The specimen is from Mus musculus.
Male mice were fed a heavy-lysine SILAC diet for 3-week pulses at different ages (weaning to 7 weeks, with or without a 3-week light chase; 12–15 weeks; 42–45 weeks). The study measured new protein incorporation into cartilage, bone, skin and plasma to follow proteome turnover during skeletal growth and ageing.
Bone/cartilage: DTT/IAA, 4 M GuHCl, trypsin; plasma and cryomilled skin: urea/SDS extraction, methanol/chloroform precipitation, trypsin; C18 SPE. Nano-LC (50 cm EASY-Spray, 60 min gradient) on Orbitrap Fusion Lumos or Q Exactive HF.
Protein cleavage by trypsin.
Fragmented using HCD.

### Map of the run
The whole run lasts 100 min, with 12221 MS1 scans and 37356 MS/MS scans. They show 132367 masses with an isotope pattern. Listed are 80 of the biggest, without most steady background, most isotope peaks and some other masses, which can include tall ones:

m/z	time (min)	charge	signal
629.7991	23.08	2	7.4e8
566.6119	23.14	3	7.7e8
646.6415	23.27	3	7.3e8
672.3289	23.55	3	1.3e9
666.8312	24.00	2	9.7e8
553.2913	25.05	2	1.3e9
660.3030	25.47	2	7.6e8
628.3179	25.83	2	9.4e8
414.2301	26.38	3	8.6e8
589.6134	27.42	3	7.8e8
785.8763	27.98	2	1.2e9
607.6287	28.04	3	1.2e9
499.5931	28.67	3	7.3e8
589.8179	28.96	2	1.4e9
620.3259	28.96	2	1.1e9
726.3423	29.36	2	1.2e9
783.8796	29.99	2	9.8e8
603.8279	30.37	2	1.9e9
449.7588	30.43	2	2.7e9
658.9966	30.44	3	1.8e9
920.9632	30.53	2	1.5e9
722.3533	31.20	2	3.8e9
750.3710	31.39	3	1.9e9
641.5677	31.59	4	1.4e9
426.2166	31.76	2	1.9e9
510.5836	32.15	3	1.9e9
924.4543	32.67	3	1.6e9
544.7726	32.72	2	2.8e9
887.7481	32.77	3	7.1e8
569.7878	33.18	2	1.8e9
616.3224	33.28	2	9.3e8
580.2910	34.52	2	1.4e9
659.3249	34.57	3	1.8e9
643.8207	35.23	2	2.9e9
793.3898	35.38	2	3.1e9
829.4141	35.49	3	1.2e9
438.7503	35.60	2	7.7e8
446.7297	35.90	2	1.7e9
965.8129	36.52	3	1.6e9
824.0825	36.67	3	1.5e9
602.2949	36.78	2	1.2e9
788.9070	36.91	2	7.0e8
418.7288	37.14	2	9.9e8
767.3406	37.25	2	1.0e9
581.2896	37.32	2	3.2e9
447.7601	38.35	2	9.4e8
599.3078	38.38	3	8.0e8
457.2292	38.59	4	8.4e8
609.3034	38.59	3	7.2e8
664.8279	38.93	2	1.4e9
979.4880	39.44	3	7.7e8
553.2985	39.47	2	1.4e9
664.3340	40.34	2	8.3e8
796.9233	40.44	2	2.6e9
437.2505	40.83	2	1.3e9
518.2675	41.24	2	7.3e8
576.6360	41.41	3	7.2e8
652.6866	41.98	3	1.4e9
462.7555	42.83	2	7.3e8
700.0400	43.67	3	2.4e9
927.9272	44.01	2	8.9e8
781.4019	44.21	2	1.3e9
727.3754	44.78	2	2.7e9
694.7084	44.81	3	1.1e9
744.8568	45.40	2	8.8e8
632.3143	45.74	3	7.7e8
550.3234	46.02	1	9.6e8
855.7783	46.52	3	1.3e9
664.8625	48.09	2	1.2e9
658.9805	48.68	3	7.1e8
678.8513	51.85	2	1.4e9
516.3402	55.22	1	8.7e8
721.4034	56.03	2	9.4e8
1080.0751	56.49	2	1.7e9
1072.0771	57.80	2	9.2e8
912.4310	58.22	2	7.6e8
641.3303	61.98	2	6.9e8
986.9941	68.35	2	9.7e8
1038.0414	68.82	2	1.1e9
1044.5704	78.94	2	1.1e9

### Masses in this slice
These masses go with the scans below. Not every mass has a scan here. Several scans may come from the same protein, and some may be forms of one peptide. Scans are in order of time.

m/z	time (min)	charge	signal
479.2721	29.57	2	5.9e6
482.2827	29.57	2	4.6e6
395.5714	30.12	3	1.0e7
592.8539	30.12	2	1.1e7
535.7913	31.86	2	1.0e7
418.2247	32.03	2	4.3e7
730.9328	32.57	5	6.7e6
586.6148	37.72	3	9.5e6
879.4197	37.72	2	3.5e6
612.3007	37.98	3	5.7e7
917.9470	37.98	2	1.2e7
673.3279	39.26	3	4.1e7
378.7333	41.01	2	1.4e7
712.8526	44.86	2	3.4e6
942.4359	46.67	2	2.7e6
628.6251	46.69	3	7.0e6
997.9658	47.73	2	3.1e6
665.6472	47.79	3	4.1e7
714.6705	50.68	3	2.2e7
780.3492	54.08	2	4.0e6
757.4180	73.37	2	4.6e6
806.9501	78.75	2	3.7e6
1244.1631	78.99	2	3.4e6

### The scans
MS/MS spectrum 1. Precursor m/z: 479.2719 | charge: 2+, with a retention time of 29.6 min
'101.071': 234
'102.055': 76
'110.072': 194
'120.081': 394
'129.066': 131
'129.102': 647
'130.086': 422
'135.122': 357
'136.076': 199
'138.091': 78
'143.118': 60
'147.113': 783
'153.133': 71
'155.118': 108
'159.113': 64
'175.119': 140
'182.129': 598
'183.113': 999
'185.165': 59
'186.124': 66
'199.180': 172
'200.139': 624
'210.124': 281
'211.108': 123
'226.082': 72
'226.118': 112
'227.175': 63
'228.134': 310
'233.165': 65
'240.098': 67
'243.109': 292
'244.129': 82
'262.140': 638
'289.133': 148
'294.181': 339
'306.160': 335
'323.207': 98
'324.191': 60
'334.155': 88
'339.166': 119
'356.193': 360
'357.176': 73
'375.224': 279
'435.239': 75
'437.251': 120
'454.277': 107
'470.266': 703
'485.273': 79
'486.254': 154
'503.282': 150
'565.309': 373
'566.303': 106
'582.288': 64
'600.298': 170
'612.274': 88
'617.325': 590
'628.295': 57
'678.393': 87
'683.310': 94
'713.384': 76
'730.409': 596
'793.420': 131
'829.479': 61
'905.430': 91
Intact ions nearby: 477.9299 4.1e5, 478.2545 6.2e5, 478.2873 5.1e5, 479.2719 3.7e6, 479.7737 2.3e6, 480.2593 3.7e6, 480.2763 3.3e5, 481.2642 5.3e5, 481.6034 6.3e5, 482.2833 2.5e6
Candidate sequences:
* QVLNQIDK | very strong, 99%
Protein: Alpha-2-HS-glycoprotein (Ahsg, P29699)
Fragment assignments:
'101.071': 234 (a1)
'102.055': 76 (?)
'110.072': 194 (?)
'120.081': 394 (?)
'129.066': 131 (?)
'129.102': 647 (y1-H2O)
'130.086': 422 (y1-NH3)
'135.122': 357 (?)
'136.076': 199 (?)
'138.091': 78 (?)
'143.118': 60 (?)
'147.113': 783 (y1)
'153.133': 71 (?)
'155.118': 108 (?)
'159.113': 64 (?)
'175.119': 140 (?)
'182.129': 598 (?)
'183.113': 999 (?)
'185.165': 59 (?)
'186.124': 66 (?)
'199.180': 172 (?)
'200.139': 624 (a2)
'210.124': 281 (b2-H2O)
'211.108': 123 (b2-NH3)
'226.082': 72 (?)
'226.118': 112 (?)
'227.175': 63 (?)
'228.134': 310 (b2)
'233.165': 65 (?)
'240.098': 67 (?)
'243.109': 292 (NQ internal)
'244.129': 82 (y2-H2O)
'262.140': 638 (y2)
'289.133': 148 (?)
'294.181': 339 (?)
'306.160': 335 (?)
'323.207': 98 (b3-H2O)
'324.191': 60 (b3-NH3)
'334.155': 88 (?)
'339.166': 119 (?)
'356.193': 360 (LNQ internal)
'357.176': 73 (QID internal)
'375.224': 279 (y3)
'435.239': 75 (?)
'437.251': 120 (b4-H2O)
'454.277': 107 (?)
'470.266': 703 (precursor-H2O²⁺)
'485.273': 79 (y4-H2O)
'486.254': 154 (y4-NH3)
'503.282': 150 (y4)
'565.309': 373 (b5-H2O)
'566.303': 106 (?)
'582.288': 64 (?)
'600.298': 170 (y5-NH3)
'612.274': 88 (?)
'617.325': 590 (y5)
'628.295': 57 (?)
'678.393': 87 (b6-H2O)
'683.310': 94 (?)
'713.384': 76 (y6-NH3)
'730.409': 596 (y6)
'793.420': 131 (b7-H2O)
'829.479': 61 (y7)
'905.430': 91 (?)

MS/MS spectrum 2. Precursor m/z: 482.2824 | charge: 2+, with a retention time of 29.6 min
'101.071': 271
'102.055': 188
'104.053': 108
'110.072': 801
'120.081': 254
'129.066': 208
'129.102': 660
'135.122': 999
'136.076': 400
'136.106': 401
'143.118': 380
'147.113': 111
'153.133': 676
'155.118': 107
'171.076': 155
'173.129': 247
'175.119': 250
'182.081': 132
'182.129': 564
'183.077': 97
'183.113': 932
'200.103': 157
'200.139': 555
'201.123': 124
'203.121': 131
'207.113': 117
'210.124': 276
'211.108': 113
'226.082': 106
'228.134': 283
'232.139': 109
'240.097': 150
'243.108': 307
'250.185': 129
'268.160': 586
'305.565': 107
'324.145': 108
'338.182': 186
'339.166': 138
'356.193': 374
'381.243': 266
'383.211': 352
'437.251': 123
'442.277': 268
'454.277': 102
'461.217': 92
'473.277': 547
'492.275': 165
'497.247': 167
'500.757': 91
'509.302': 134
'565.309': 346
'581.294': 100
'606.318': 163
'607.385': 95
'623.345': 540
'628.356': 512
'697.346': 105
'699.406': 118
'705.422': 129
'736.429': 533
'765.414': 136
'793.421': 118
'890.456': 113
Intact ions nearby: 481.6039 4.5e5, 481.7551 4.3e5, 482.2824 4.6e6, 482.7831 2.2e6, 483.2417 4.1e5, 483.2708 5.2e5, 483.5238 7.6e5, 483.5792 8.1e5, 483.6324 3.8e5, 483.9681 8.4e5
Relative to scan 1, the neutral mass is about 6.02 Da heavier. The peaks in common include that scan's b2. Shifted by that mass: scan 1's y1 to 153.133, y2 to 268.160, y3 to 381.243, y4 to 509.302, y5 to 623.345.
Candidate sequences:
* QVLNQIDK[+6.0201] | very strong, 99%
Protein: Alpha-2-HS-glycoprotein (Ahsg, P29699)
Fragment assignments:
'101.071': 271 (a1)
'102.055': 188 (?)
'104.053': 108 (?)
'110.072': 801 (?)
'120.081': 254 (?)
'129.066': 208 (?)
'129.102': 660 (?)
'135.122': 999 (y1-H2O)
'136.076': 400 (?)
'136.106': 401 (y1-NH3)
'143.118': 380 (?)
'147.113': 111 (?)
'153.133': 676 (y1)
'155.118': 107 (?)
'171.076': 155 (?)
'173.129': 247 (?)
'175.119': 250 (?)
'182.081': 132 (?)
'182.129': 564 (?)
'183.077': 97 (?)
'183.113': 932 (?)
'200.103': 157 (?)
'200.139': 555 (a2)
'201.123': 124 (?)
'203.121': 131 (?)
'207.113': 117 (?)
'210.124': 276 (b2-H2O)
'211.108': 113 (b2-NH3)
'226.082': 106 (?)
'228.134': 283 (b2)
'232.139': 109 (?)
'240.097': 150 (?)
'243.108': 307 (?)
'250.185': 129 (?)
'268.160': 586 (y2)
'305.565': 107 (?)
'324.145': 108 (?)
'338.182': 186 (?)
'339.166': 138 (?)
'356.193': 374 (LNQ internal)
'381.243': 266 (y3)
'383.211': 352 (?)
'437.251': 123 (b4-H2O)
'442.277': 268 (?)
'454.277': 102 (?)
'461.217': 92 (?)
'473.277': 547 (precursor-H2O²⁺)
'492.275': 165 (y4-NH3)
'497.247': 167 (?)
'500.757': 91 (?)
'509.302': 134 (y4)
'565.309': 346 (b5-H2O)
'581.294': 100 (?)
'606.318': 163 (y5-NH3)
'607.385': 95 (?)
'623.345': 540 (y5)
'628.356': 512 (?)
'697.346': 105 (?)
'699.406': 118 (?)
'705.422': 129 (?)
'736.429': 533 (y6)
'765.414': 136 (?)
'793.421': 118 (b7-H2O)
'890.456': 113 (?)

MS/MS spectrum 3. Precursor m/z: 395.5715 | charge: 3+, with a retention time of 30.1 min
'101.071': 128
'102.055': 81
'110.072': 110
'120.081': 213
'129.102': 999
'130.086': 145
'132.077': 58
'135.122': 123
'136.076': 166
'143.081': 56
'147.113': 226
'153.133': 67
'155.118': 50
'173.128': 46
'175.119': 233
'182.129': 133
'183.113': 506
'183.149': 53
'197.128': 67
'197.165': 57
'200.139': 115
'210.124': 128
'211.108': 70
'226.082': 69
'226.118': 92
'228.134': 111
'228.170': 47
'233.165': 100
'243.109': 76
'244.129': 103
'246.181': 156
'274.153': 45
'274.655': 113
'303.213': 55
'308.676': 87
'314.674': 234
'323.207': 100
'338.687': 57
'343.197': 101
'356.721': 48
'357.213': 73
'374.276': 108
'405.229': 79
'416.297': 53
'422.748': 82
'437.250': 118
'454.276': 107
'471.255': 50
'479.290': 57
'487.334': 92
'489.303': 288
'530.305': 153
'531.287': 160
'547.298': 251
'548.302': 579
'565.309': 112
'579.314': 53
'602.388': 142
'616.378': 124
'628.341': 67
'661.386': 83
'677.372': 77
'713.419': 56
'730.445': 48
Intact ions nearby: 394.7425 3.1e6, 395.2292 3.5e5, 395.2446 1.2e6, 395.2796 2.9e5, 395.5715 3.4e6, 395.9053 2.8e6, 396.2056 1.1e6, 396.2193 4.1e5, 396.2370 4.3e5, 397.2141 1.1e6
Relative to scan 1, this peptide measures about 227.16 Da heavier. The peaks in common include that scan's b2 and y1. Moved by the same mass: scan 1's y2 to 489.303 (y4 here), y3 to 602.388 (y5 here), y4 to 730.445 (y6 here).
Candidate sequences:
* QVLNQIDKVK | very strong, 99%
Protein: Alpha-2-HS-glycoprotein (Ahsg, P29699)
Fragment assignments:
'101.071': 128 (a1)
'102.055': 81 (?)
'110.072': 110 (?)
'120.081': 213 (?)
'129.102': 999 (y1-H2O)
'130.086': 145 (y1-NH3)
'132.077': 58 (?)
'135.122': 123 (?)
'136.076': 166 (?)
'143.081': 56 (?)
'147.113': 226 (y1)
'153.133': 67 (?)
'155.118': 50 (?)
'173.128': 46 (?)
'175.119': 233 (?)
'182.129': 133 (?)
'183.113': 506 (?)
'183.149': 53 (?)
'197.128': 67 (?)
'197.165': 57 (?)
'200.139': 115 (a2)
'210.124': 128 (b2-H2O)
'211.108': 70 (b2-NH3)
'226.082': 69 (?)
'226.118': 92 (?)
'228.134': 111 (b2)
'228.170': 47 (y2-H2O)
'233.165': 100 (?)
'243.109': 76 (?)
'244.129': 103 (?)
'246.181': 156 (y2)
'274.153': 45 (?)
'274.655': 113 (?)
'303.213': 55 (?)
'308.676': 87 (?)
'314.674': 234 (?)
'323.207': 100 (b3-H2O)
'338.687': 57 (?)
'343.197': 101 (DKV internal)
'356.721': 48 (y6-H2O²⁺)
'357.213': 73 (y6-NH3²⁺)
'374.276': 108 (y3)
'405.229': 79 (?)
'416.297': 53 (?)
'422.748': 82 (y7²⁺)
'437.250': 118 (b4-H2O)
'454.276': 107 (?)
'471.255': 50 (?)
'479.290': 57 (y8²⁺)
'487.334': 92 (?)
'489.303': 288 (y4)
'530.305': 153 (?)
'531.287': 160 (?)
'547.298': 251 (?)
'548.302': 579 (?)
'565.309': 112 (b5-H2O)
'579.314': 53 (?)
'602.388': 142 (y5)
'616.378': 124 (?)
'628.341': 67 (?)
'661.386': 83 (?)
'677.372': 77 (?)
'713.419': 56 (y6-NH3)
'730.445': 48 (y6)

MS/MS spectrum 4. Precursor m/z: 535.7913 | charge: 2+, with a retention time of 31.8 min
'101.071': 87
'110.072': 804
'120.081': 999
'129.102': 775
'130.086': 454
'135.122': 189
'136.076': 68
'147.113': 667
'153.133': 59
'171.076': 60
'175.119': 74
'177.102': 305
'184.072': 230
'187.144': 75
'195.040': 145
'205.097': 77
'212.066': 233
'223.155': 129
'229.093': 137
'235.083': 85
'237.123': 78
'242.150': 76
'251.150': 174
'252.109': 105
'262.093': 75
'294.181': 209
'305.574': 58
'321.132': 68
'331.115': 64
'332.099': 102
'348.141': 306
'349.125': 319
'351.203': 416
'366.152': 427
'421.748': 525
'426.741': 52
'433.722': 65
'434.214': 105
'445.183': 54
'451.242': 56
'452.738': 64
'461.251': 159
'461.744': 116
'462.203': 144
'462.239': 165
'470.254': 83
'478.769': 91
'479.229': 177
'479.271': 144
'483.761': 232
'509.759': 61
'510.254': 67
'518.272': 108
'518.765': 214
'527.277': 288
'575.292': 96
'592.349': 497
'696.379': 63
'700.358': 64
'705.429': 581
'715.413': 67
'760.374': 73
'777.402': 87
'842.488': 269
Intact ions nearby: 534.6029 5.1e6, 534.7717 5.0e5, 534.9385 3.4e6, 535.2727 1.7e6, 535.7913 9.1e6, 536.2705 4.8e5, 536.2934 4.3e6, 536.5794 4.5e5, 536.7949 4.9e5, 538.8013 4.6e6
Candidate sequences:
* NNHLLQGFK | very strong, 99%
Protein: Alpha-2-HS-glycoprotein (Ahsg, P29699)
Fragment assignments:
'101.071': 87 (imm. Q)
'110.072': 804 (imm. H)
'120.081': 999 (imm. F)
'129.102': 775 (y1-H2O)
'130.086': 454 (y1-NH3)
'135.122': 189 (?)
'136.076': 68 (?)
'147.113': 667 (y1)
'153.133': 59 (?)
'171.076': 60 (?)
'175.119': 74 (?)
'177.102': 305 (GF-CO internal)
'184.072': 230 (?)
'187.144': 75 (?)
'195.040': 145 (?)
'205.097': 77 (GF internal)
'212.066': 233 (b2-NH3)
'223.155': 129 (HL-CO internal)
'229.093': 137 (b2)
'235.083': 85 (?)
'237.123': 78 (?)
'242.150': 76 (LQ internal)
'251.150': 174 (HL internal)
'252.109': 105 (NH internal)
'262.093': 75 (?)
'294.181': 209 (y2)
'305.574': 58 (?)
'321.132': 68 (?)
'331.115': 64 (?)
'332.099': 102 (?)
'348.141': 306 (b3-H2O)
'349.125': 319 (b3-NH3)
'351.203': 416 (y3)
'366.152': 427 (b3)
'421.748': 525 (y7²⁺)
'426.741': 52 (?)
'433.722': 65 (?)
'434.214': 105 (?)
'445.183': 54 (?)
'451.242': 56 (?)
'452.738': 64 (?)
'461.251': 159 (y4-H2O)
'461.744': 116 (?)
'462.203': 144 (?)
'462.239': 165 (y4-NH3)
'470.254': 83 (y8-NH3²⁺)
'478.769': 91 (y8²⁺)
'479.229': 177 (?)
'479.271': 144 (?)
'483.761': 232 (?)
'509.759': 61 (?)
'510.254': 67 (?)
'518.272': 108 (?)
'518.765': 214 (?)
'527.277': 288 (precursor-NH3²⁺)
'575.292': 96 (b5-NH3)
'592.349': 497 (y5)
'696.379': 63 (?)
'700.358': 64 (?)
'705.429': 581 (y6)
'715.413': 67 (?)
'760.374': 73 (b7-NH3)
'777.402': 87 (b7)
'842.488': 269 (y7)

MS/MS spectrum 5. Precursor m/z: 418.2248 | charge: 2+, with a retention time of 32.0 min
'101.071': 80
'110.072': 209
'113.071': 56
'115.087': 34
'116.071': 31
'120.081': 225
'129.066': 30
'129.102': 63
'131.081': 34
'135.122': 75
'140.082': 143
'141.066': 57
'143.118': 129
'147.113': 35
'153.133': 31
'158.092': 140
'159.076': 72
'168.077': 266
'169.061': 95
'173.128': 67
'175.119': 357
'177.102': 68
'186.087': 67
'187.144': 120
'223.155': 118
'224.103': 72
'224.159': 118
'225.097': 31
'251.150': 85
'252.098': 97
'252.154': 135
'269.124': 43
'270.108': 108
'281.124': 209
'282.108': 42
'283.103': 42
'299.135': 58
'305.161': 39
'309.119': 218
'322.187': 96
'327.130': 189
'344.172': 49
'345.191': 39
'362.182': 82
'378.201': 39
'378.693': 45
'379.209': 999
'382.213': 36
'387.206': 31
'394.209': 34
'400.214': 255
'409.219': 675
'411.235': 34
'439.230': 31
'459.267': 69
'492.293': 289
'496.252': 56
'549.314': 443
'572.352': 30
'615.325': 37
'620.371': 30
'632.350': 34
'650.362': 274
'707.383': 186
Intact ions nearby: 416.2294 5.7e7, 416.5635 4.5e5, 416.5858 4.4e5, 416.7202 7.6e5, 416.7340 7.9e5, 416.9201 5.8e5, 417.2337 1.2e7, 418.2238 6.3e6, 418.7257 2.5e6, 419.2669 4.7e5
Candidate sequences:
* QGTGLGFR | very strong, 99%
Protein: Alpha-2-HS-glycoprotein (Ahsg, P29699)
Fragment assignments:
'101.071': 80 (a1)
'110.072': 209 (?)
'113.071': 56 (?)
'115.087': 34 (?)
'116.071': 31 (?)
'120.081': 225 (imm. F)
'129.066': 30 (?)
'129.102': 63 (?)
'131.081': 34 (GT-CO internal)
'135.122': 75 (?)
'140.082': 143 (?)
'141.066': 57 (GT-H2O internal)
'143.118': 129 (?)
'147.113': 35 (?)
'153.133': 31 (?)
'158.092': 140 (a2)
'159.076': 72 (GT internal)
'168.077': 266 (b2-H2O)
'169.061': 95 (b2-NH3)
'173.128': 67 (?)
'175.119': 357 (y1)
'177.102': 68 (?)
'186.087': 67 (b2)
'187.144': 120 (?)
'223.155': 118 (?)
'224.103': 72 (?)
'224.159': 118 (?)
'225.097': 31 (?)
'251.150': 85 (?)
'252.098': 97 (?)
'252.154': 135 (?)
'269.124': 43 (b3-H2O)
'270.108': 108 (b3-NH3)
'281.124': 209 (?)
'282.108': 42 (?)
'283.103': 42 (?)
'299.135': 58 (?)
'305.161': 39 (y2-NH3)
'309.119': 218 (?)
'322.187': 96 (y2)
'327.130': 189 (b4-NH3)
'344.172': 49 (?)
'345.191': 39 (y7-H2O²⁺)
'362.182': 82 (y3-NH3)
'378.201': 39 (?)
'378.693': 45 (?)
'379.209': 999 (y3)
'382.213': 36 (?)
'387.206': 31 (?)
'394.209': 34 (?)
'400.214': 255 (?)
'409.219': 675 (precursor-H2O²⁺)
'411.235': 34 (?)
'439.230': 31 (b5-H2O)
'459.267': 69 (?)
'492.293': 289 (y4)
'496.252': 56 (b6-H2O)
'549.314': 443 (y5)
'572.352': 30 (?)
'615.325': 37 (?)
'620.371': 30 (?)
'632.350': 34 (y6-H2O)
'650.362': 274 (y6)
'707.383': 186 (y7)

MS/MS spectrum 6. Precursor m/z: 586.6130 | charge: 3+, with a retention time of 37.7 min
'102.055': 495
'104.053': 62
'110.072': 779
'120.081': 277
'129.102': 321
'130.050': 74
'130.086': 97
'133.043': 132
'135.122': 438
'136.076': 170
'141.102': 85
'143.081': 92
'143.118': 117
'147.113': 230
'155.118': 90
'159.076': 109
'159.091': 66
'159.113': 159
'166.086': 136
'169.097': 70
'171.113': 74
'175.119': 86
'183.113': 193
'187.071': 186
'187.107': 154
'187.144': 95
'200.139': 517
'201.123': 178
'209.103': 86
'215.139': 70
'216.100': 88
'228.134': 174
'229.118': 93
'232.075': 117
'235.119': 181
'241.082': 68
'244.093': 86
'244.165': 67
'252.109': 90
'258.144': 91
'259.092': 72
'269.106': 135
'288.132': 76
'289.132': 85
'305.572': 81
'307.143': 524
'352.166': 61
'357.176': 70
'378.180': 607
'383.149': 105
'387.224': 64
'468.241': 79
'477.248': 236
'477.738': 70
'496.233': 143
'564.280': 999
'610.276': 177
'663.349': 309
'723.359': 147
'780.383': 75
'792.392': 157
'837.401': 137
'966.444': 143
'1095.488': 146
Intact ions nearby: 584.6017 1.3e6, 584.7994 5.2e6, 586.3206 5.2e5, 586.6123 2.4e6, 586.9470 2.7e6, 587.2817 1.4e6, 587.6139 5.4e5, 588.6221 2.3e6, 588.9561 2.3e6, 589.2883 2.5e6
Candidate sequences:
* NLMHNLGGEEVSVAC[+57.0215]K | very strong, 99%
Protein: Alpha-2-HS-glycoprotein (Ahsg, P29699)
Fragment assignments:
'102.055': 495 (imm. E)
'104.053': 62 (imm. M)
'110.072': 779 (imm. H)
'120.081': 277 (?)
'129.102': 321 (y1-H2O)
'130.050': 74 (?)
'130.086': 97 (y1-NH3)
'133.043': 132 (imm. C(cam))
'135.122': 438 (?)
'136.076': 170 (?)
'141.102': 85 (?)
'143.081': 92 (?)
'143.118': 117 (LG-CO internal)
'147.113': 230 (y1)
'155.118': 90 (?)
'159.076': 109 (GE-CO internal)
'159.091': 66 (?)
'159.113': 159 (VS-CO internal)
'166.086': 136 (?)
'169.097': 70 (VS-H2O internal)
'171.113': 74 (LG internal)
'175.119': 86 (?)
'183.113': 193 (?)
'187.071': 186 (GE internal)
'187.107': 154 (VS internal)
'187.144': 95 (?)
'200.139': 517 (a2)
'201.123': 178 (EV-CO internal)
'209.103': 86 (?)
'215.139': 70 (?)
'216.100': 88 (?)
'228.134': 174 (b2)
'229.118': 93 (EV internal)
'232.075': 117 (AC[+57.0215] internal)
'235.119': 181 (?)
'241.082': 68 (EE-H2O internal)
'244.093': 86 (GGE internal)
'244.165': 67 (?)
'252.109': 90 (HN internal)
'258.144': 91 (SVA internal)
'259.092': 72 (EE internal)
'269.106': 135 (MH internal)
'288.132': 76 (?)
'289.132': 85 (y2-H2O)
'305.572': 81 (?)
'307.143': 524 (y2)
'352.166': 61 (?)
'357.176': 70 (LGGE internal)
'378.180': 607 (y3)
'383.149': 105 (MHN internal)
'387.224': 64 (?)
'468.241': 79 (a4)
'477.248': 236 (y4)
'477.738': 70 (?)
'496.233': 143 (b4)
'564.280': 999 (y5)
'610.276': 177 (b5)
'663.349': 309 (y6)
'723.359': 147 (b6)
'780.383': 75 (b7)
'792.392': 157 (y7)
'837.401': 137 (b8)
'966.444': 143 (b9)
'1095.488': 146 (b10)

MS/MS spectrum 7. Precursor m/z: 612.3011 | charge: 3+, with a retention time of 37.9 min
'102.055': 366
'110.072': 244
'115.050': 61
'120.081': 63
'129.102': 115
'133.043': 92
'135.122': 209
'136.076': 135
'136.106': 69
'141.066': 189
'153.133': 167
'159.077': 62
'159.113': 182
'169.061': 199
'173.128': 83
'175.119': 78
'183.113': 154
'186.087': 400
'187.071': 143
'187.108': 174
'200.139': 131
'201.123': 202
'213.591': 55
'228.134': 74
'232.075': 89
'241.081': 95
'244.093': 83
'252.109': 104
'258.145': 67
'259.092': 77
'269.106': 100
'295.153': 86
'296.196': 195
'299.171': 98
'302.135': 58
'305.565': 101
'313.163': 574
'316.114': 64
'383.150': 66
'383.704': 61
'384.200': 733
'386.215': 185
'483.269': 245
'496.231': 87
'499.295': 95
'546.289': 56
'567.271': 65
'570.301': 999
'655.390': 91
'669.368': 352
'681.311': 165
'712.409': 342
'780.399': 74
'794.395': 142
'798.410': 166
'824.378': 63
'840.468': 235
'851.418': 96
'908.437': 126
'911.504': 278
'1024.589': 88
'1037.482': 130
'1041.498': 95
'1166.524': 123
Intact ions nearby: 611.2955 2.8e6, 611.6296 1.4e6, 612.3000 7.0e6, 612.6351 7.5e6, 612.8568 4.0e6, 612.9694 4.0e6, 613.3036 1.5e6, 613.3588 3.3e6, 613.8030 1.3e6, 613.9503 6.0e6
Candidate sequences:
* ANLMHNLGGEEVSVAC[+57.0215]K[+6.0201] | very strong, 99%
Protein: Alpha-2-HS-glycoprotein (Ahsg, P29699)
Fragment assignments:
'102.055': 366 (imm. E)
'110.072': 244 (imm. H)
'115.050': 61 (GG internal)
'120.081': 63 (?)
'129.102': 115 (?)
'133.043': 92 (imm. C(cam))
'135.122': 209 (y1-H2O)
'136.076': 135 (?)
'136.106': 69 (y1-NH3)
'141.066': 189 (?)
'153.133': 167 (y1)
'159.077': 62 (GE-CO internal)
'159.113': 182 (VS-CO internal)
'169.061': 199 (b2-NH3)
'173.128': 83 (?)
'175.119': 78 (?)
'183.113': 154 (?)
'186.087': 400 (b2)
'187.071': 143 (GE internal)
'187.108': 174 (VS internal)
'200.139': 131 (NL-CO internal)
'201.123': 202 (?)
'213.591': 55 (?)
'228.134': 74 (NL internal)
'232.075': 89 (AC[+57.0215] internal)
'241.081': 95 (EE-H2O internal)
'244.093': 83 (GGE internal)
'252.109': 104 (HN internal)
'258.145': 67 (SVA internal)
'259.092': 77 (EE internal)
'269.106': 100 (MH internal)
'295.153': 86 (y2-H2O)
'296.196': 195 (?)
'299.171': 98 (b3)
'302.135': 58 (?)
'305.565': 101 (?)
'313.163': 574 (y2)
'316.114': 64 (GEE internal)
'383.150': 66 (MHN internal)
'383.704': 61 (?)
'384.200': 733 (y3)
'386.215': 185 (?)
'483.269': 245 (y4)
'496.231': 87 (NLMH internal)
'499.295': 95 (?)
'546.289': 56 (?)
'567.271': 65 (b5)
'570.301': 999 (y5)
'655.390': 91 (?)
'669.368': 352 (y6)
'681.311': 165 (b6)
'712.409': 342 (?)
'780.399': 74 (y7-H2O)
'794.395': 142 (b7)
'798.410': 166 (y7)
'824.378': 63 (?)
'840.468': 235 (?)
'851.418': 96 (b8)
'908.437': 126 (b9)
'911.504': 278 (?)
'1024.589': 88 (?)
'1037.482': 130 (b10)
'1041.498': 95 (y10)
'1166.524': 123 (b11)

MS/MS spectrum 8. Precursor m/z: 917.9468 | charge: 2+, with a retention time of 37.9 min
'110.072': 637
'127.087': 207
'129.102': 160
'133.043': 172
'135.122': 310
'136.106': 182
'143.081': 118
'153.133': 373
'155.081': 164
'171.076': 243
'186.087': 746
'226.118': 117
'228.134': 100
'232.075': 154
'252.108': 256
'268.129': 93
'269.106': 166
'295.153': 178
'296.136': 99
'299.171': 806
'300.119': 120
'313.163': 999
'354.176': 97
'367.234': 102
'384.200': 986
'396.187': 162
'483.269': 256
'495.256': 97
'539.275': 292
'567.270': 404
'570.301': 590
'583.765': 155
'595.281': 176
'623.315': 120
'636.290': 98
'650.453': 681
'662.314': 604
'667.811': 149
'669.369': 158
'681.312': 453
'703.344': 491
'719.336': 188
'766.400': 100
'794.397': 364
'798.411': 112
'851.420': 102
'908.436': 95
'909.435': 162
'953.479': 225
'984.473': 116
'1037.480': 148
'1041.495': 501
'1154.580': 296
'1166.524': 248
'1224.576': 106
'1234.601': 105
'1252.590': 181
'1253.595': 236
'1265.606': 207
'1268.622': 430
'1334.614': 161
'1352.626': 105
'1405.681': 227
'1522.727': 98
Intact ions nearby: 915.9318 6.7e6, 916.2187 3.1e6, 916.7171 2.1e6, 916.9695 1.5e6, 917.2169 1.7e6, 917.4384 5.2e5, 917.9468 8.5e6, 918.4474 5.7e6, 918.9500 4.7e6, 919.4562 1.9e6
The same neutral mass as scan 7, in a different charge state and at about the same time. The peaks in common include that scan's y1, y2, y3, y4, y5, y6, y7 and y10.
Candidate sequences:
* ANLMHNLGGEEVSVAC[+57.0215]K[+6.0201] | very strong, 99%
Protein: Alpha-2-HS-glycoprotein (Ahsg, P29699)
Fragment assignments:
'110.072': 637 (imm. H)
'127.087': 207 (?)
'129.102': 160 (?)
'133.043': 172 (imm. C(cam))
'135.122': 310 (y1-H2O)
'136.106': 182 (y1-NH3)
'143.081': 118 (?)
'153.133': 373 (y1)
'155.081': 164 (?)
'171.076': 243 (?)
'186.087': 746 (b2)
'226.118': 117 (?)
'228.134': 100 (NL internal)
'232.075': 154 (AC[+57.0215] internal)
'252.108': 256 (HN internal)
'268.129': 93 (?)
'269.106': 166 (MH internal)
'295.153': 178 (y2-H2O)
'296.136': 99 (y2-NH3)
'299.171': 806 (b3)
'300.119': 120 (?)
'313.163': 999 (y2)
'354.176': 97 (?)
'367.234': 102 (?)
'384.200': 986 (y3)
'396.187': 162 (?)
'483.269': 256 (y4)
'495.256': 97 (?)
'539.275': 292 (a5)
'567.270': 404 (b5)
'570.301': 590 (y5)
'583.765': 155 (b11²⁺)
'595.281': 176 (?)
'623.315': 120 (?)
'636.290': 98 (?)
'650.453': 681 (?)
'662.314': 604 (?)
'667.811': 149 (b13-H2O²⁺)
'669.369': 158 (y6)
'681.312': 453 (b6)
'703.344': 491 (y13²⁺)
'719.336': 188 (?)
'766.400': 100 (a7)
'794.397': 364 (b7)
'798.411': 112 (y7)
'851.420': 102 (b8)
'908.436': 95 (b9)
'909.435': 162 (precursor-NH3²⁺)
'953.479': 225 (?)
'984.473': 116 (y9)
'1037.480': 148 (b10)
'1041.495': 501 (y10)
'1154.580': 296 (y11)
'1166.524': 248 (b11)
'1224.576': 106 (?)
'1234.601': 105 (?)
'1252.590': 181 (?)
'1253.595': 236 (?)
'1265.606': 207 (?)
'1268.622': 430 (y12)
'1334.614': 161 (b13-H2O)
'1352.626': 105 (b13)
'1405.681': 227 (y13)
'1522.727': 98 (b15)

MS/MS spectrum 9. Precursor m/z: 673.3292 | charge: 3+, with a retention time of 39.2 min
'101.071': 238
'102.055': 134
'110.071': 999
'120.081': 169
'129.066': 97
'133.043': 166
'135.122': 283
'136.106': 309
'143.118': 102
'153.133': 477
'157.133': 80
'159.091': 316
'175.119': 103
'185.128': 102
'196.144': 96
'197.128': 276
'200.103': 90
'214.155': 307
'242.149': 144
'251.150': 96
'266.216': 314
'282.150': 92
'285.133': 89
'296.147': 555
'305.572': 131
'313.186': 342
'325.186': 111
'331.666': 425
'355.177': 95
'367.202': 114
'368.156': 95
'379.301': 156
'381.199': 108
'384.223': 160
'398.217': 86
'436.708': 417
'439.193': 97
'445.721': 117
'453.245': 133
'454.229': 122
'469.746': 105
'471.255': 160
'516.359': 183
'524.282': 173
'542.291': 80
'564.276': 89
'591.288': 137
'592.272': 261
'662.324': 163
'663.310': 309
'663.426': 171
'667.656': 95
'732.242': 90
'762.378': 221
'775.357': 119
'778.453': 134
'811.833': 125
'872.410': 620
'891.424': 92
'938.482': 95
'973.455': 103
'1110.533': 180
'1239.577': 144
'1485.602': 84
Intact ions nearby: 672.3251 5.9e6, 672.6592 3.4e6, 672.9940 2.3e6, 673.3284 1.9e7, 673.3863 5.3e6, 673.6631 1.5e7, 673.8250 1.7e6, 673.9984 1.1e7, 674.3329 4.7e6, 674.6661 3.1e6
Candidate sequences:
* QLTEHAVEGDC[+57.0215]DFHILK[+6.0201] | very strong, 99%
Protein: Alpha-2-HS-glycoprotein (Ahsg, P29699)
Fragment assignments:
'101.071': 238 (a1)
'102.055': 134 (imm. E)
'110.071': 999 (imm. H)
'120.081': 169 (imm. F)
'129.066': 97 (?)
'133.043': 166 (imm. C(cam))
'135.122': 283 (y1-H2O)
'136.106': 309 (y1-NH3)
'143.118': 102 (?)
'153.133': 477 (y1)
'157.133': 80 (?)
'159.091': 316 (?)
'175.119': 103 (?)
'185.128': 102 (?)
'196.144': 96 (?)
'197.128': 276 (?)
'200.103': 90 (?)
'214.155': 307 (a2)
'242.149': 144 (b2)
'251.150': 96 (HI internal)
'266.216': 314 (y2)
'282.150': 92 (?)
'285.133': 89 (FH internal)
'296.147': 555 (b5-H2O²⁺)
'305.572': 131 (?)
'313.186': 342 (?)
'325.186': 111 (b3-H2O)
'331.666': 425 (b6-H2O²⁺)
'355.177': 95 (?)
'367.202': 114 (?)
'368.156': 95 (TEH internal)
'379.301': 156 (y3)
'381.199': 108 (b7-H2O²⁺)
'384.223': 160 (?)
'398.217': 86 (FHI internal)
'436.708': 417 (?)
'439.193': 97 (TEHA internal)
'445.721': 117 (b8-H2O²⁺)
'453.245': 133 (?)
'454.229': 122 (b4-H2O)
'469.746': 105 (y7²⁺)
'471.255': 160 (?)
'516.359': 183 (y4)
'524.282': 173 (?)
'542.291': 80 (?)
'564.276': 89 (?)
'591.288': 137 (b5-H2O)
'592.272': 261 (b5-NH3)
'662.324': 163 (b6-H2O)
'663.310': 309 (b6-NH3)
'663.426': 171 (y5)
'667.656': 95 (precursor-NH3³⁺)
'732.242': 90 (?)
'762.378': 221 (b7-NH3)
'775.357': 119 (?)
'778.453': 134 (y6)
'811.833': 125 (b14-NH3²⁺)
'872.410': 620 (?)
'891.424': 92 (b8-NH3)
'938.482': 95 (y7)
'973.455': 103 (?)
'1110.533': 180 (y9)
'1239.577': 144 (y10)
'1485.602': 84 (b13-NH3)

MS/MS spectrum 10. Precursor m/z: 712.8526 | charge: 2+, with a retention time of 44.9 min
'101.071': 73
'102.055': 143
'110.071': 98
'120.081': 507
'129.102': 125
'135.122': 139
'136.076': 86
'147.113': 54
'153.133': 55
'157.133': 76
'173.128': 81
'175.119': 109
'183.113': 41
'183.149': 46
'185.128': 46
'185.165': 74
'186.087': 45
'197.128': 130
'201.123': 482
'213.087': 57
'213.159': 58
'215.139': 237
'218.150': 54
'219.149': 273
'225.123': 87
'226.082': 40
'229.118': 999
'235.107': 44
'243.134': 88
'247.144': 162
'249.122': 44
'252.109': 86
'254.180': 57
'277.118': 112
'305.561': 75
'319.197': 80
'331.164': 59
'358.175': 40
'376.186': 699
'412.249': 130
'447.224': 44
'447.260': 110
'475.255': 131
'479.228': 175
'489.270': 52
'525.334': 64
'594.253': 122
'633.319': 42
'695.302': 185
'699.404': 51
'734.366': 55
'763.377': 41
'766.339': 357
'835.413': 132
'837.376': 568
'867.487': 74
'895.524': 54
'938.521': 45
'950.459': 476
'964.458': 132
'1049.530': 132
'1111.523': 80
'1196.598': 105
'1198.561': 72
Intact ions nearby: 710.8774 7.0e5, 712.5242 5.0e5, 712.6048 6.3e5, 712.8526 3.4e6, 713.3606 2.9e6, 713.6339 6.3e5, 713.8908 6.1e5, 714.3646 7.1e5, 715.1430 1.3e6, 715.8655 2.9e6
Candidate sequences:
* VEFVIAATDC[+57.0215]TAK | strong, 90%
Protein: Alpha-2-HS-glycoprotein (Ahsg, P29699)
Fragment assignments:
'101.071': 73 (?)
'102.055': 143 (imm. E)
'110.071': 98 (?)
'120.081': 507 (imm. F)
'129.102': 125 (y1-H2O)
'135.122': 139 (?)
'136.076': 86 (?)
'147.113': 54 (y1)
'153.133': 55 (?)
'157.133': 76 (IA-CO internal)
'173.128': 81 (?)
'175.119': 109 (?)
'183.113': 41 (?)
'183.149': 46 (?)
'185.128': 46 (IA internal)
'185.165': 74 (VI-CO internal)
'186.087': 45 (?)
'197.128': 130 (?)
'201.123': 482 (a2)
'213.087': 57 (?)
'213.159': 58 (VI internal)
'215.139': 237 (?)
'218.150': 54 (y2)
'219.149': 273 (FV-CO internal)
'225.123': 87 (?)
'226.082': 40 (?)
'229.118': 999 (b2)
'235.107': 44 (?)
'243.134': 88 (?)
'247.144': 162 (FV internal)
'249.122': 44 (EF-CO internal)
'252.109': 86 (?)
'254.180': 57 (?)
'277.118': 112 (EF internal)
'305.561': 75 (?)
'319.197': 80 (y3)
'331.164': 59 (?)
'358.175': 40 (b3-H2O)
'376.186': 699 (b3)
'412.249': 130 (?)
'447.224': 44 (?)
'447.260': 110 (a4)
'475.255': 131 (b4)
'479.228': 175 (y4)
'489.270': 52 (EFVI internal)
'525.334': 64 (?)
'594.253': 122 (y5)
'633.319': 42 (?)
'695.302': 185 (y6)
'699.404': 51 (?)
'734.366': 55 (?)
'763.377': 41 (?)
'766.339': 357 (y7)
'835.413': 132 (?)
'837.376': 568 (y8)
'867.487': 74 (?)
'895.524': 54 (?)
'938.521': 45 (?)
'950.459': 476 (y9)
'964.458': 132 (?)
'1049.530': 132 (y10)
'1111.523': 80 (?)
'1196.598': 105 (y11)
'1198.561': 72 (?)

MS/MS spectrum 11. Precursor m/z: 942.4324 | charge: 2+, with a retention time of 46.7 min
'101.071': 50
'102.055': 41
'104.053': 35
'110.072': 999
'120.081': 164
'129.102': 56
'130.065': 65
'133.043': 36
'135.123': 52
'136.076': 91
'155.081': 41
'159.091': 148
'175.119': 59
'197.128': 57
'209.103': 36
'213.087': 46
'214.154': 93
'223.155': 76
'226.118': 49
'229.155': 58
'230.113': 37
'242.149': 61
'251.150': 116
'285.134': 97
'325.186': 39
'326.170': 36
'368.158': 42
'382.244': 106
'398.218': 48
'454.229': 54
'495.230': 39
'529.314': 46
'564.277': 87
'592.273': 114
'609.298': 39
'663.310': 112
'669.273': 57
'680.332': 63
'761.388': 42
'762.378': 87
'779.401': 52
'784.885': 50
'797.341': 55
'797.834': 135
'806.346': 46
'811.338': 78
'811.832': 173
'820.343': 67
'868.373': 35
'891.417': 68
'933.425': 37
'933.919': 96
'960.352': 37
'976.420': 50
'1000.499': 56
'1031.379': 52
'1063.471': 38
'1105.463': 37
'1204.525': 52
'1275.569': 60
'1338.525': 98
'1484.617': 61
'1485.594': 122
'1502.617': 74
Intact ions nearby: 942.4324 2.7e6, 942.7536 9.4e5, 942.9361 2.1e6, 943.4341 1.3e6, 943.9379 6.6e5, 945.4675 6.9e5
Against scan 9, this peptide measures about 134.12 Da lighter. Shared peaks include that scan's b2. Moved by the same mass: that scan's y4 to 382.244 (y3 here), y5 to 529.314 (y4 here), y9 to 976.420 (y8 here), y10 to 1105.463 (y9 here).
Candidate sequences:
* QLTEHAVEGDC[+57.0215]DFHIL | very strong, 99%
Protein: Alpha-2-HS-glycoprotein (Ahsg, P29699)
Fragment assignments:
'101.071': 50 (a1)
'102.055': 41 (imm. E)
'104.053': 35 (?)
'110.072': 999 (imm. H)
'120.081': 164 (imm. F)
'129.102': 56 (?)
'130.065': 65 (?)
'133.043': 36 (imm. C(cam))
'135.123': 52 (?)
'136.076': 91 (?)
'155.081': 41 (?)
'159.091': 148 (?)
'175.119': 59 (?)
'197.128': 57 (?)
'209.103': 36 (HA internal)
'213.087': 46 (?)
'214.154': 93 (a2)
'223.155': 76 (HI-CO internal)
'226.118': 49 (?)
'229.155': 58 (?)
'230.113': 37 (?)
'242.149': 61 (b2)
'251.150': 116 (HI internal)
'285.134': 97 (FH internal)
'325.186': 39 (b3-H2O)
'326.170': 36 (b3-NH3)
'368.158': 42 (TEH internal)
'382.244': 106 (y3)
'398.218': 48 (FHI internal)
'454.229': 54 (b4-H2O)
'495.230': 39 (?)
'529.314': 46 (y4)
'564.277': 87 (?)
'592.273': 114 (b5-NH3)
'609.298': 39 (b5)
'663.310': 112 (b6-NH3)
'669.273': 57 (b12-H2O²⁺)
'680.332': 63 (b6)
'761.388': 42 (b7-H2O)
'762.378': 87 (b7-NH3)
'779.401': 52 (b7)
'784.885': 50 (?)
'797.341': 55 (?)
'797.834': 135 (?)
'806.346': 46 (?)
'811.338': 78 (b14-H2O²⁺)
'811.832': 173 (b14-NH3²⁺)
'820.343': 67 (b14²⁺)
'868.373': 35 (b15-NH3²⁺)
'891.417': 68 (b8-NH3)
'933.425': 37 (precursor-H2O²⁺)
'933.919': 96 (precursor-NH3²⁺)
'960.352': 37 (?)
'976.420': 50 (y8)
'1000.499': 56 (?)
'1031.379': 52 (?)
'1063.471': 38 (b10-NH3)
'1105.463': 37 (y9)
'1204.525': 52 (y10)
'1275.569': 60 (y11)
'1338.525': 98 (b12-NH3)
'1484.617': 61 (b13-H2O)
'1485.594': 122 (b13-NH3)
'1502.617': 74 (b13)

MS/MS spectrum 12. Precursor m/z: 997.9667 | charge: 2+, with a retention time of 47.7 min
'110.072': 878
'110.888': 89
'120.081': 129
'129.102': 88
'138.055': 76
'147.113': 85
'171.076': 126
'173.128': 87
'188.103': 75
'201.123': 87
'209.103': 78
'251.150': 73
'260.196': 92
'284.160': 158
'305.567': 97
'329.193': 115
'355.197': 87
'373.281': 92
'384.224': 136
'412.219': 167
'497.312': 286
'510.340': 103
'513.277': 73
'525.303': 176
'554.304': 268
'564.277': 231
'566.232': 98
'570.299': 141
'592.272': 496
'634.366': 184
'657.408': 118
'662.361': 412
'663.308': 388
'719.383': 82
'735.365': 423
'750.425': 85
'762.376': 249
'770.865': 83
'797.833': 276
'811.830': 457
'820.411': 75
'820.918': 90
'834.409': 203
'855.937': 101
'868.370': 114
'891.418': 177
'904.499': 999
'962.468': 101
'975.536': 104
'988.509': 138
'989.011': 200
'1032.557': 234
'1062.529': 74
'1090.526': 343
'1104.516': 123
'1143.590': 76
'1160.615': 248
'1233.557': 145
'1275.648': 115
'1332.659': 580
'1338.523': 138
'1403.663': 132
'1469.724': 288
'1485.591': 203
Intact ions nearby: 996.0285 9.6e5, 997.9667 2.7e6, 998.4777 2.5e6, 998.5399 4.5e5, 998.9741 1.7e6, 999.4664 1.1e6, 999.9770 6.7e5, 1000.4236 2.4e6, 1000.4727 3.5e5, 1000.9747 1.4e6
Candidate sequences:
* [-17.0265]-QLTEHAVEGDC[+57.0215]DFHILK | very strong, 99%
Protein: Alpha-2-HS-glycoprotein (Ahsg, P29699)
Fragment assignments:
'110.072': 878 (imm. H)
'110.888': 89 (?)
'120.081': 129 (imm. F)
'129.102': 88 (y1-H2O)
'138.055': 76 (?)
'147.113': 85 (y1)
'171.076': 126 (?)
'173.128': 87 (?)
'188.103': 75 (?)
'201.123': 87 (?)
'209.103': 78 (?)
'251.150': 73 (?)
'260.196': 92 (y2)
'284.160': 158 (?)
'305.567': 97 (?)
'329.193': 115 (?)
'355.197': 87 (?)
'373.281': 92 (y3)
'384.224': 136 (?)
'412.219': 167 (?)
'497.312': 286 (?)
'510.340': 103 (y4)
'513.277': 73 (?)
'525.303': 176 (?)
'554.304': 268 (?)
'564.277': 231 (a5)
'566.232': 98 (?)
'570.299': 141 (?)
'592.272': 496 (b5)
'634.366': 184 (?)
'657.408': 118 (y5)
'662.361': 412 (?)
'663.308': 388 (b6)
'719.383': 82 (?)
'735.365': 423 (?)
'750.425': 85 (?)
'762.376': 249 (b7)
'770.865': 83 (y13²⁺)
'797.833': 276 (?)
'811.830': 457 (b14²⁺)
'820.411': 75 (?)
'820.918': 90 (?)
'834.409': 203 (?)
'855.937': 101 (?)
'868.370': 114 (b15²⁺)
'891.418': 177 (b8)
'904.499': 999 (?)
'962.468': 101 (?)
'975.536': 104 (?)
'988.509': 138 (?)
'989.011': 200 (?)
'1032.557': 234 (?)
'1062.529': 74 (?)
'1090.526': 343 (?)
'1104.516': 123 (y9)
'1143.590': 76 (?)
'1160.615': 248 (?)
'1233.557': 145 (y10)
'1275.648': 115 (?)
'1332.659': 580 (?)
'1338.523': 138 (b12)
'1403.663': 132 (y12)
'1469.724': 288 (?)
'1485.591': 203 (b13)

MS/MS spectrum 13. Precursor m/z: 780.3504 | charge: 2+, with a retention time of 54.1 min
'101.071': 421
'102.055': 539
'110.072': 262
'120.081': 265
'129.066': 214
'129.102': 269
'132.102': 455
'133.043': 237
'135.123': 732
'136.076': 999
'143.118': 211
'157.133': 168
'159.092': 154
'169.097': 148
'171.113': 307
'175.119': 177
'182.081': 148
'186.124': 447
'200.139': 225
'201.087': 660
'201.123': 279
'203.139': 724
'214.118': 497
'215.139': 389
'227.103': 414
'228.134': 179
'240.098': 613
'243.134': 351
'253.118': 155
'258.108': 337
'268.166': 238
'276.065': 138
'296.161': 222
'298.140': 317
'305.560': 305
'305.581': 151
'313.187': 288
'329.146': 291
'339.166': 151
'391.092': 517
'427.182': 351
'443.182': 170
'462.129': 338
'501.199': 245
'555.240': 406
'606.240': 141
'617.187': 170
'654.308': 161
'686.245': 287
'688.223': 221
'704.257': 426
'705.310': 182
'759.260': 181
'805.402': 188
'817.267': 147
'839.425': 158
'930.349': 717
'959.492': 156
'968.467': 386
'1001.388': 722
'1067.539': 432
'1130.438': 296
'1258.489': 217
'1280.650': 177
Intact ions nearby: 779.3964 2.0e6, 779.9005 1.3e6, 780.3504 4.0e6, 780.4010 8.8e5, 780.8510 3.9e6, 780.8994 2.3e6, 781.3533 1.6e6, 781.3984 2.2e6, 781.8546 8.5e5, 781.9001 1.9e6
Candidate sequences:
* ELAC[+57.0215]DDPEAEQVAL | very strong, 99%
Protein: Alpha-2-HS-glycoprotein (Ahsg, P29699)
Fragment assignments:
'101.071': 421 (imm. Q)
'102.055': 539 (a1)
'110.072': 262 (?)
'120.081': 265 (?)
'129.066': 214 (?)
'129.102': 269 (?)
'132.102': 455 (y1)
'133.043': 237 (imm. C(cam))
'135.123': 732 (?)
'136.076': 999 (?)
'143.118': 211 (?)
'157.133': 168 (?)
'159.092': 154 (?)
'169.097': 148 (?)
'171.113': 307 (?)
'175.119': 177 (?)
'182.081': 148 (?)
'186.124': 447 (?)
'200.139': 225 (?)
'201.087': 660 (?)
'201.123': 279 (?)
'203.139': 724 (y2)
'214.118': 497 (?)
'215.139': 389 (a2)
'227.103': 414 (?)
'228.134': 179 (?)
'240.098': 613 (?)
'243.134': 351 (b2)
'253.118': 155 (?)
'258.108': 337 (?)
'268.166': 238 (?)
'276.065': 138 (?)
'296.161': 222 (b3-H2O)
'298.140': 317 (PEA internal)
'305.560': 305 (?)
'305.581': 151 (?)
'313.187': 288 (?)
'329.146': 291 (AEQ internal)
'339.166': 151 (?)
'391.092': 517 (C[+57.0215]DD internal)
'427.182': 351 (PEAE internal)
'443.182': 170 (?)
'462.129': 338 (AC[+57.0215]DD internal)
'501.199': 245 (?)
'555.240': 406 (PEAEQ internal)
'606.240': 141 (?)
'617.187': 170 (?)
'654.308': 161 (PEAEQV internal)
'686.245': 287 (b6-H2O)
'688.223': 221 (?)
'704.257': 426 (b6)
'705.310': 182 (?)
'759.260': 181 (?)
'805.402': 188 (?)
'817.267': 147 (?)
'839.425': 158 (?)
'930.349': 717 (b8)
'959.492': 156 (?)
'968.467': 386 (?)
'1001.388': 722 (b9)
'1067.539': 432 (?)
'1130.438': 296 (b10)
'1258.489': 217 (b11)
'1280.650': 177 (?)

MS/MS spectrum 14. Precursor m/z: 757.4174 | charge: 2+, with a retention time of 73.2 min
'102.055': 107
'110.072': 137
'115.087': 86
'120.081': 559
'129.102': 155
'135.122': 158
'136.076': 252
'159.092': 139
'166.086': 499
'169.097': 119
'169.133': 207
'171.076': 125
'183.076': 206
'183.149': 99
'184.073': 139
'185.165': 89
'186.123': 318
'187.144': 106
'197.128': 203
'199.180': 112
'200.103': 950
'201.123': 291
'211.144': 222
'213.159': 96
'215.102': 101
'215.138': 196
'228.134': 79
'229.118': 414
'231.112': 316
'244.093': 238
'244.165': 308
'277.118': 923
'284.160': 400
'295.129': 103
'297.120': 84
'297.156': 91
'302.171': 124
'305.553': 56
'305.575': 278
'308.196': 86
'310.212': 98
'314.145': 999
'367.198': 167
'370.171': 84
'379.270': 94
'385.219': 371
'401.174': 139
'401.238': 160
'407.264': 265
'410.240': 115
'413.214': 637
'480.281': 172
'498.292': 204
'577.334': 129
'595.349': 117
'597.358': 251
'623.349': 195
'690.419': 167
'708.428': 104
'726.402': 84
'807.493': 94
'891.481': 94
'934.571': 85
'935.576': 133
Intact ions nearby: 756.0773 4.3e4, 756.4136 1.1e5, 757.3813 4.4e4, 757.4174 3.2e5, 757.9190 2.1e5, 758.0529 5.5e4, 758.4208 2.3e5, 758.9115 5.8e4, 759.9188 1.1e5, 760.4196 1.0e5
Candidate sequences:
* AQNVPLPVSTLVEF | strong, 85%
* other | very weak, 15%
Protein: Alpha-2-HS-glycoprotein (Ahsg, P29699)
Fragment assignments:
'102.055': 107 (imm. E)
'110.072': 137 (?)
'115.087': 86 (?)
'120.081': 559 (imm. F)
'129.102': 155 (?)
'135.122': 158 (?)
'136.076': 252 (?)
'159.092': 139 (?)
'166.086': 499 (y1)
'169.097': 119 (?)
'169.133': 207 (?)
'171.076': 125 (?)
'183.076': 206 (b2-NH3)
'183.149': 99 (?)
'184.073': 139 (?)
'185.165': 89 (?)
'186.123': 318 (?)
'187.144': 106 (?)
'197.128': 203 (?)
'199.180': 112 (?)
'200.103': 950 (b2)
'201.123': 291 (?)
'211.144': 222 (?)
'213.159': 96 (?)
'215.102': 101 (?)
'215.138': 196 (?)
'228.134': 79 (?)
'229.118': 414 (?)
'231.112': 316 (?)
'244.093': 238 (?)
'244.165': 308 (?)
'277.118': 923 (y2-H2O)
'284.160': 400 (PVS internal)
'295.129': 103 (y2)
'297.120': 84 (b3-NH3)
'297.156': 91 (?)
'302.171': 124 (STL internal)
'305.553': 56 (?)
'305.575': 278 (?)
'308.196': 86 (PLP internal)
'310.212': 98 (VPL internal)
'314.145': 999 (b3)
'367.198': 167 (?)
'370.171': 84 (?)
'379.270': 94 (?)
'385.219': 371 (a4)
'401.174': 139 (?)
'401.238': 160 (VSTL internal)
'407.264': 265 (VPLP internal)
'410.240': 115 (?)
'413.214': 637 (b4)
'480.281': 172 (?)
'498.292': 204 (PVSTL internal)
'577.334': 129 (?)
'595.349': 117 (?)
'597.358': 251 (PVSTLV internal)
'623.349': 195 (b6)
'690.419': 167 (?)
'708.428': 104 (?)
'726.402': 84 (?)
'807.493': 94 (?)
'891.481': 94 (y8)
'934.571': 85 (?)
'935.576': 133 (?)

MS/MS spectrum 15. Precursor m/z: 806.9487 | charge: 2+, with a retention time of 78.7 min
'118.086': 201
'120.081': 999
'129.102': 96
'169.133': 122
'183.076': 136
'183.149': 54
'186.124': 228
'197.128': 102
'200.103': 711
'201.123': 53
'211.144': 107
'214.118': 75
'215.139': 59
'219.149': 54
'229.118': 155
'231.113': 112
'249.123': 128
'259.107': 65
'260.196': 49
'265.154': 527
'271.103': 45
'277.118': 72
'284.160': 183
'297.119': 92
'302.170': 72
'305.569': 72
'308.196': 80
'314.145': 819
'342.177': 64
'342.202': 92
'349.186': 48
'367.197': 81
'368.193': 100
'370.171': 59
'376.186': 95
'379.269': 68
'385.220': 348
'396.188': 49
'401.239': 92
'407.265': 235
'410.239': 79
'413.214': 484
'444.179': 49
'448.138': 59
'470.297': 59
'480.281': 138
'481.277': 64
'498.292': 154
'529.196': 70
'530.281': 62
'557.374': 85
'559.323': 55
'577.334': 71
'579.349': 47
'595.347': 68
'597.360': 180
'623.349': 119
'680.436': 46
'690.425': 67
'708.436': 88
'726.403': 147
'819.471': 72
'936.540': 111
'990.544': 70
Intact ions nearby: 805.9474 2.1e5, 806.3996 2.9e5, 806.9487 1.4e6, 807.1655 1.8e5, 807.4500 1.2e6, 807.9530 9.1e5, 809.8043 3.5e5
Compared with scan 14, the neutral mass is about 99.06 Da heavier. Recurring here: scan 14's b2, b3, b4 and b6. Moved by the same mass: that scan's y1 to 265.154 (y2 here), y8 to 990.544 (y9 here).
Candidate sequences:
* AQNVPLPVSTLVEFV | very strong, 99%
Protein: Alpha-2-HS-glycoprotein (Ahsg, P29699)
Fragment assignments:
'118.086': 201 (y1)
'120.081': 999 (imm. F)
'129.102': 96 (?)
'169.133': 122 (VP-CO internal)
'183.076': 136 (b2-NH3)
'183.149': 54 (PL-CO internal)
'186.124': 228 (NV-CO internal)
'197.128': 102 (VP internal)
'200.103': 711 (b2)
'201.123': 53 (VE-CO internal)
'211.144': 107 (PL internal)
'214.118': 75 (NV internal)
'215.139': 59 (TL internal)
'219.149': 54 (?)
'229.118': 155 (VE internal)
'231.113': 112 (?)
'249.123': 128 (EF-CO internal)
'259.107': 65 (EF-H2O internal)
'260.196': 49 (?)
'265.154': 527 (y2)
'271.103': 45 (?)
'277.118': 72 (EF internal)
'284.160': 183 (PVS internal)
'297.119': 92 (b3-NH3)
'302.170': 72 (STL internal)
'305.569': 72 (?)
'308.196': 80 (PLP internal)
'314.145': 819 (b3)
'342.177': 64 (QNV internal)
'342.202': 92 (LVE internal)
'349.186': 48 (?)
'367.197': 81 (?)
'368.193': 100 (?)
'370.171': 59 (?)
'376.186': 95 (y3-H2O)
'379.269': 68 (?)
'385.220': 348 (a4)
'396.188': 49 (b4-NH3)
'401.239': 92 (VSTL internal)
'407.265': 235 (VPLP internal)
'410.239': 79 (?)
'413.214': 484 (b4)
'444.179': 49 (?)
'448.138': 59 (?)
'470.297': 59 (?)
'480.281': 138 (?)
'481.277': 64 (?)
'498.292': 154 (PVSTL internal)
'529.196': 70 (?)
'530.281': 62 (?)
'557.374': 85 (?)
'559.323': 55 (?)
'577.334': 71 (?)
'579.349': 47 (?)
'595.347': 68 (PLPVST internal)
'597.360': 180 (PVSTLV internal)
'623.349': 119 (b6)
'680.436': 46 (?)
'690.425': 67 (?)
'708.436': 88 (?)
'726.403': 147 (?)
'819.471': 72 (b8)
'936.540': 111 (?)
'990.544': 70 (y9)

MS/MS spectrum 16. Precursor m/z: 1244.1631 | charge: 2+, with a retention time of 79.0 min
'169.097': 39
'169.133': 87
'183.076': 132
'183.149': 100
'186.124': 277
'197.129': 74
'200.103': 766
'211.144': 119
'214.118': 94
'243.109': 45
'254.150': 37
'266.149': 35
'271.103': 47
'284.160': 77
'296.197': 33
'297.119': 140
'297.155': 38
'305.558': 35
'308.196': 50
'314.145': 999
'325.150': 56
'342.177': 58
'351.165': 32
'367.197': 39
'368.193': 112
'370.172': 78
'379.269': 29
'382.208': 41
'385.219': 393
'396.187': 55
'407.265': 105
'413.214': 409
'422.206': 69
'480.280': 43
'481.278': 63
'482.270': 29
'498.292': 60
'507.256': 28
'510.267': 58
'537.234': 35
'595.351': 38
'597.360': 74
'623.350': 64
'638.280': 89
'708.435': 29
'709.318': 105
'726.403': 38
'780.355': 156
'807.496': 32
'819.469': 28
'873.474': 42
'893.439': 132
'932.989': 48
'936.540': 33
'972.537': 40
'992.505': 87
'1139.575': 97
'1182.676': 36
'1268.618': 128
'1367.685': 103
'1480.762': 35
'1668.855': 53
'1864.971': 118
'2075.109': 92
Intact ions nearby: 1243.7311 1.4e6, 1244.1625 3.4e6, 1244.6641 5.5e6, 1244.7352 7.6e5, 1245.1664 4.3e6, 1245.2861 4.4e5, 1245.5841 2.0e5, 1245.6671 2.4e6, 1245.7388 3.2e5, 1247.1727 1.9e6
Against scan 15, the neutral mass is about 874.43 Da heavier. Recurring here: scan 15's b2, b3, b4, b6 and b8. Moved by the same mass: that scan's y1 to 992.505 (y10 here), y2 to 1139.575 (y11 here), y9 to 1864.971 (y18 here).
Candidate sequences:
* AQNVPLPVSTLVEFVIAATDCTAK | very strong, 99%
Protein: Alpha-2-HS-glycoprotein (Ahsg, P29699)
Fragment assignments:
'169.097': 39 (?)
'169.133': 87 (VP-CO internal)
'183.076': 132 (b2-NH3)
'183.149': 100 (PL-CO internal)
'186.124': 277 (NV-CO internal)
'197.129': 74 (VP internal)
'200.103': 766 (b2)
'211.144': 119 (PL internal)
'214.118': 94 (NV internal)
'243.109': 45 (QN internal)
'254.150': 37 (?)
'266.149': 35 (PVS-H2O internal)
'271.103': 47 (?)
'284.160': 77 (PVS internal)
'296.197': 33 (?)
'297.119': 140 (b3-NH3)
'297.155': 38 (?)
'305.558': 35 (?)
'308.196': 50 (PLP internal)
'314.145': 999 (b3)
'325.150': 56 (?)
'342.177': 58 (QNV internal)
'351.165': 32 (?)
'367.197': 39 (?)
'368.193': 112 (?)
'370.172': 78 (?)
'379.269': 29 (?)
'382.208': 41 (?)
'385.219': 393 (a4)
'396.187': 55 (b4-NH3)
'407.265': 105 (VPLP internal)
'413.214': 409 (b4)
'422.206': 69 (y4)
'480.280': 43 (?)
'481.278': 63 (?)
'482.270': 29 (a5)
'498.292': 60 (PVSTL internal)
'507.256': 28 (?)
'510.267': 58 (b5)
'537.234': 35 (y5)
'595.351': 38 (a6)
'597.360': 74 (PVSTLV internal)
'623.350': 64 (b6)
'638.280': 89 (y6)
'708.435': 29 (?)
'709.318': 105 (y7)
'726.403': 38 (?)
'780.355': 156 (y8)
'807.496': 32 (?)
'819.469': 28 (b8)
'873.474': 42 (?)
'893.439': 132 (y9)
'932.989': 48 (y18²⁺)
'936.540': 33 (?)
'972.537': 40 (?)
'992.505': 87 (y10)
'1139.575': 97 (y11)
'1182.676': 36 (?)
'1268.618': 128 (y12)
'1367.685': 103 (y13)
'1480.762': 35 (y14)
'1668.855': 53 (y16)
'1864.971': 118 (y18)
'2075.109': 92 (y20)

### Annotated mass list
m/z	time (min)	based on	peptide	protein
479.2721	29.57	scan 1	QVLNQIDK	Ahsg
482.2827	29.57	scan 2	QVLNQIDK[+6.0201]	Ahsg
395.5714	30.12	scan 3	QVLNQIDKVK	Ahsg
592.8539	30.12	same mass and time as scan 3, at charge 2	QVLNQIDKVK	Ahsg
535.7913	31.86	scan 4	NNHLLQGFK	Ahsg
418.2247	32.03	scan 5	QGTGLGFR	Ahsg
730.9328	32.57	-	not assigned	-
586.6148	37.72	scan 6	NLMHNLGGEEVSVAC[+57.0215]K	Ahsg
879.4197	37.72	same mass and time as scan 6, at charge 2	NLMHNLGGEEVSVAC[+57.0215]K	Ahsg
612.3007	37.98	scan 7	ANLMHNLGGEEVSVAC[+57.0215]K[+6.0201]	Ahsg
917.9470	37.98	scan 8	ANLMHNLGGEEVSVAC[+57.0215]K[+6.0201]	Ahsg
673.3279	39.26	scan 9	QLTEHAVEGDC[+57.0215]DFHILK[+6.0201]	Ahsg
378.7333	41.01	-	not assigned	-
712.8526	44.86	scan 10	VEFVIAATDC[+57.0215]TAK	Ahsg
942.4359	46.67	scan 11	QLTEHAVEGDC[+57.0215]DFHIL	Ahsg
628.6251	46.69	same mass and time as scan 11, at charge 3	QLTEHAVEGDC[+57.0215]DFHIL	Ahsg
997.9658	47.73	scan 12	[-17.0265]-QLTEHAVEGDC[+57.0215]DFHILK	Ahsg
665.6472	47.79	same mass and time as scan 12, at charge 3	[-17.0265]-QLTEHAVEGDC[+57.0215]DFHILK	Ahsg
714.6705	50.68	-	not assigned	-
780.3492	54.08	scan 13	ELAC[+57.0215]DDPEAEQVAL	Ahsg
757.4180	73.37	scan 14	AQNVPLPVSTLVEF	Ahsg
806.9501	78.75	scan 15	AQNVPLPVSTLVEFV	Ahsg
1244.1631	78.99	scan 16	AQNVPLPVSTLVEFVIAATDCTAK	Ahsg

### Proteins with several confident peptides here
- Scans 1, 2, 3, 4, 5, 6, 7, 8, 9, 10, 11, 12, 13, 14, 15 and 16: 13 peptides of Alpha-2-HS-glycoprotein (Ahsg, P29699). These scans cover residues 21-42, 49-67, 104-120, 188-211 and 232-248 of its 345 residues.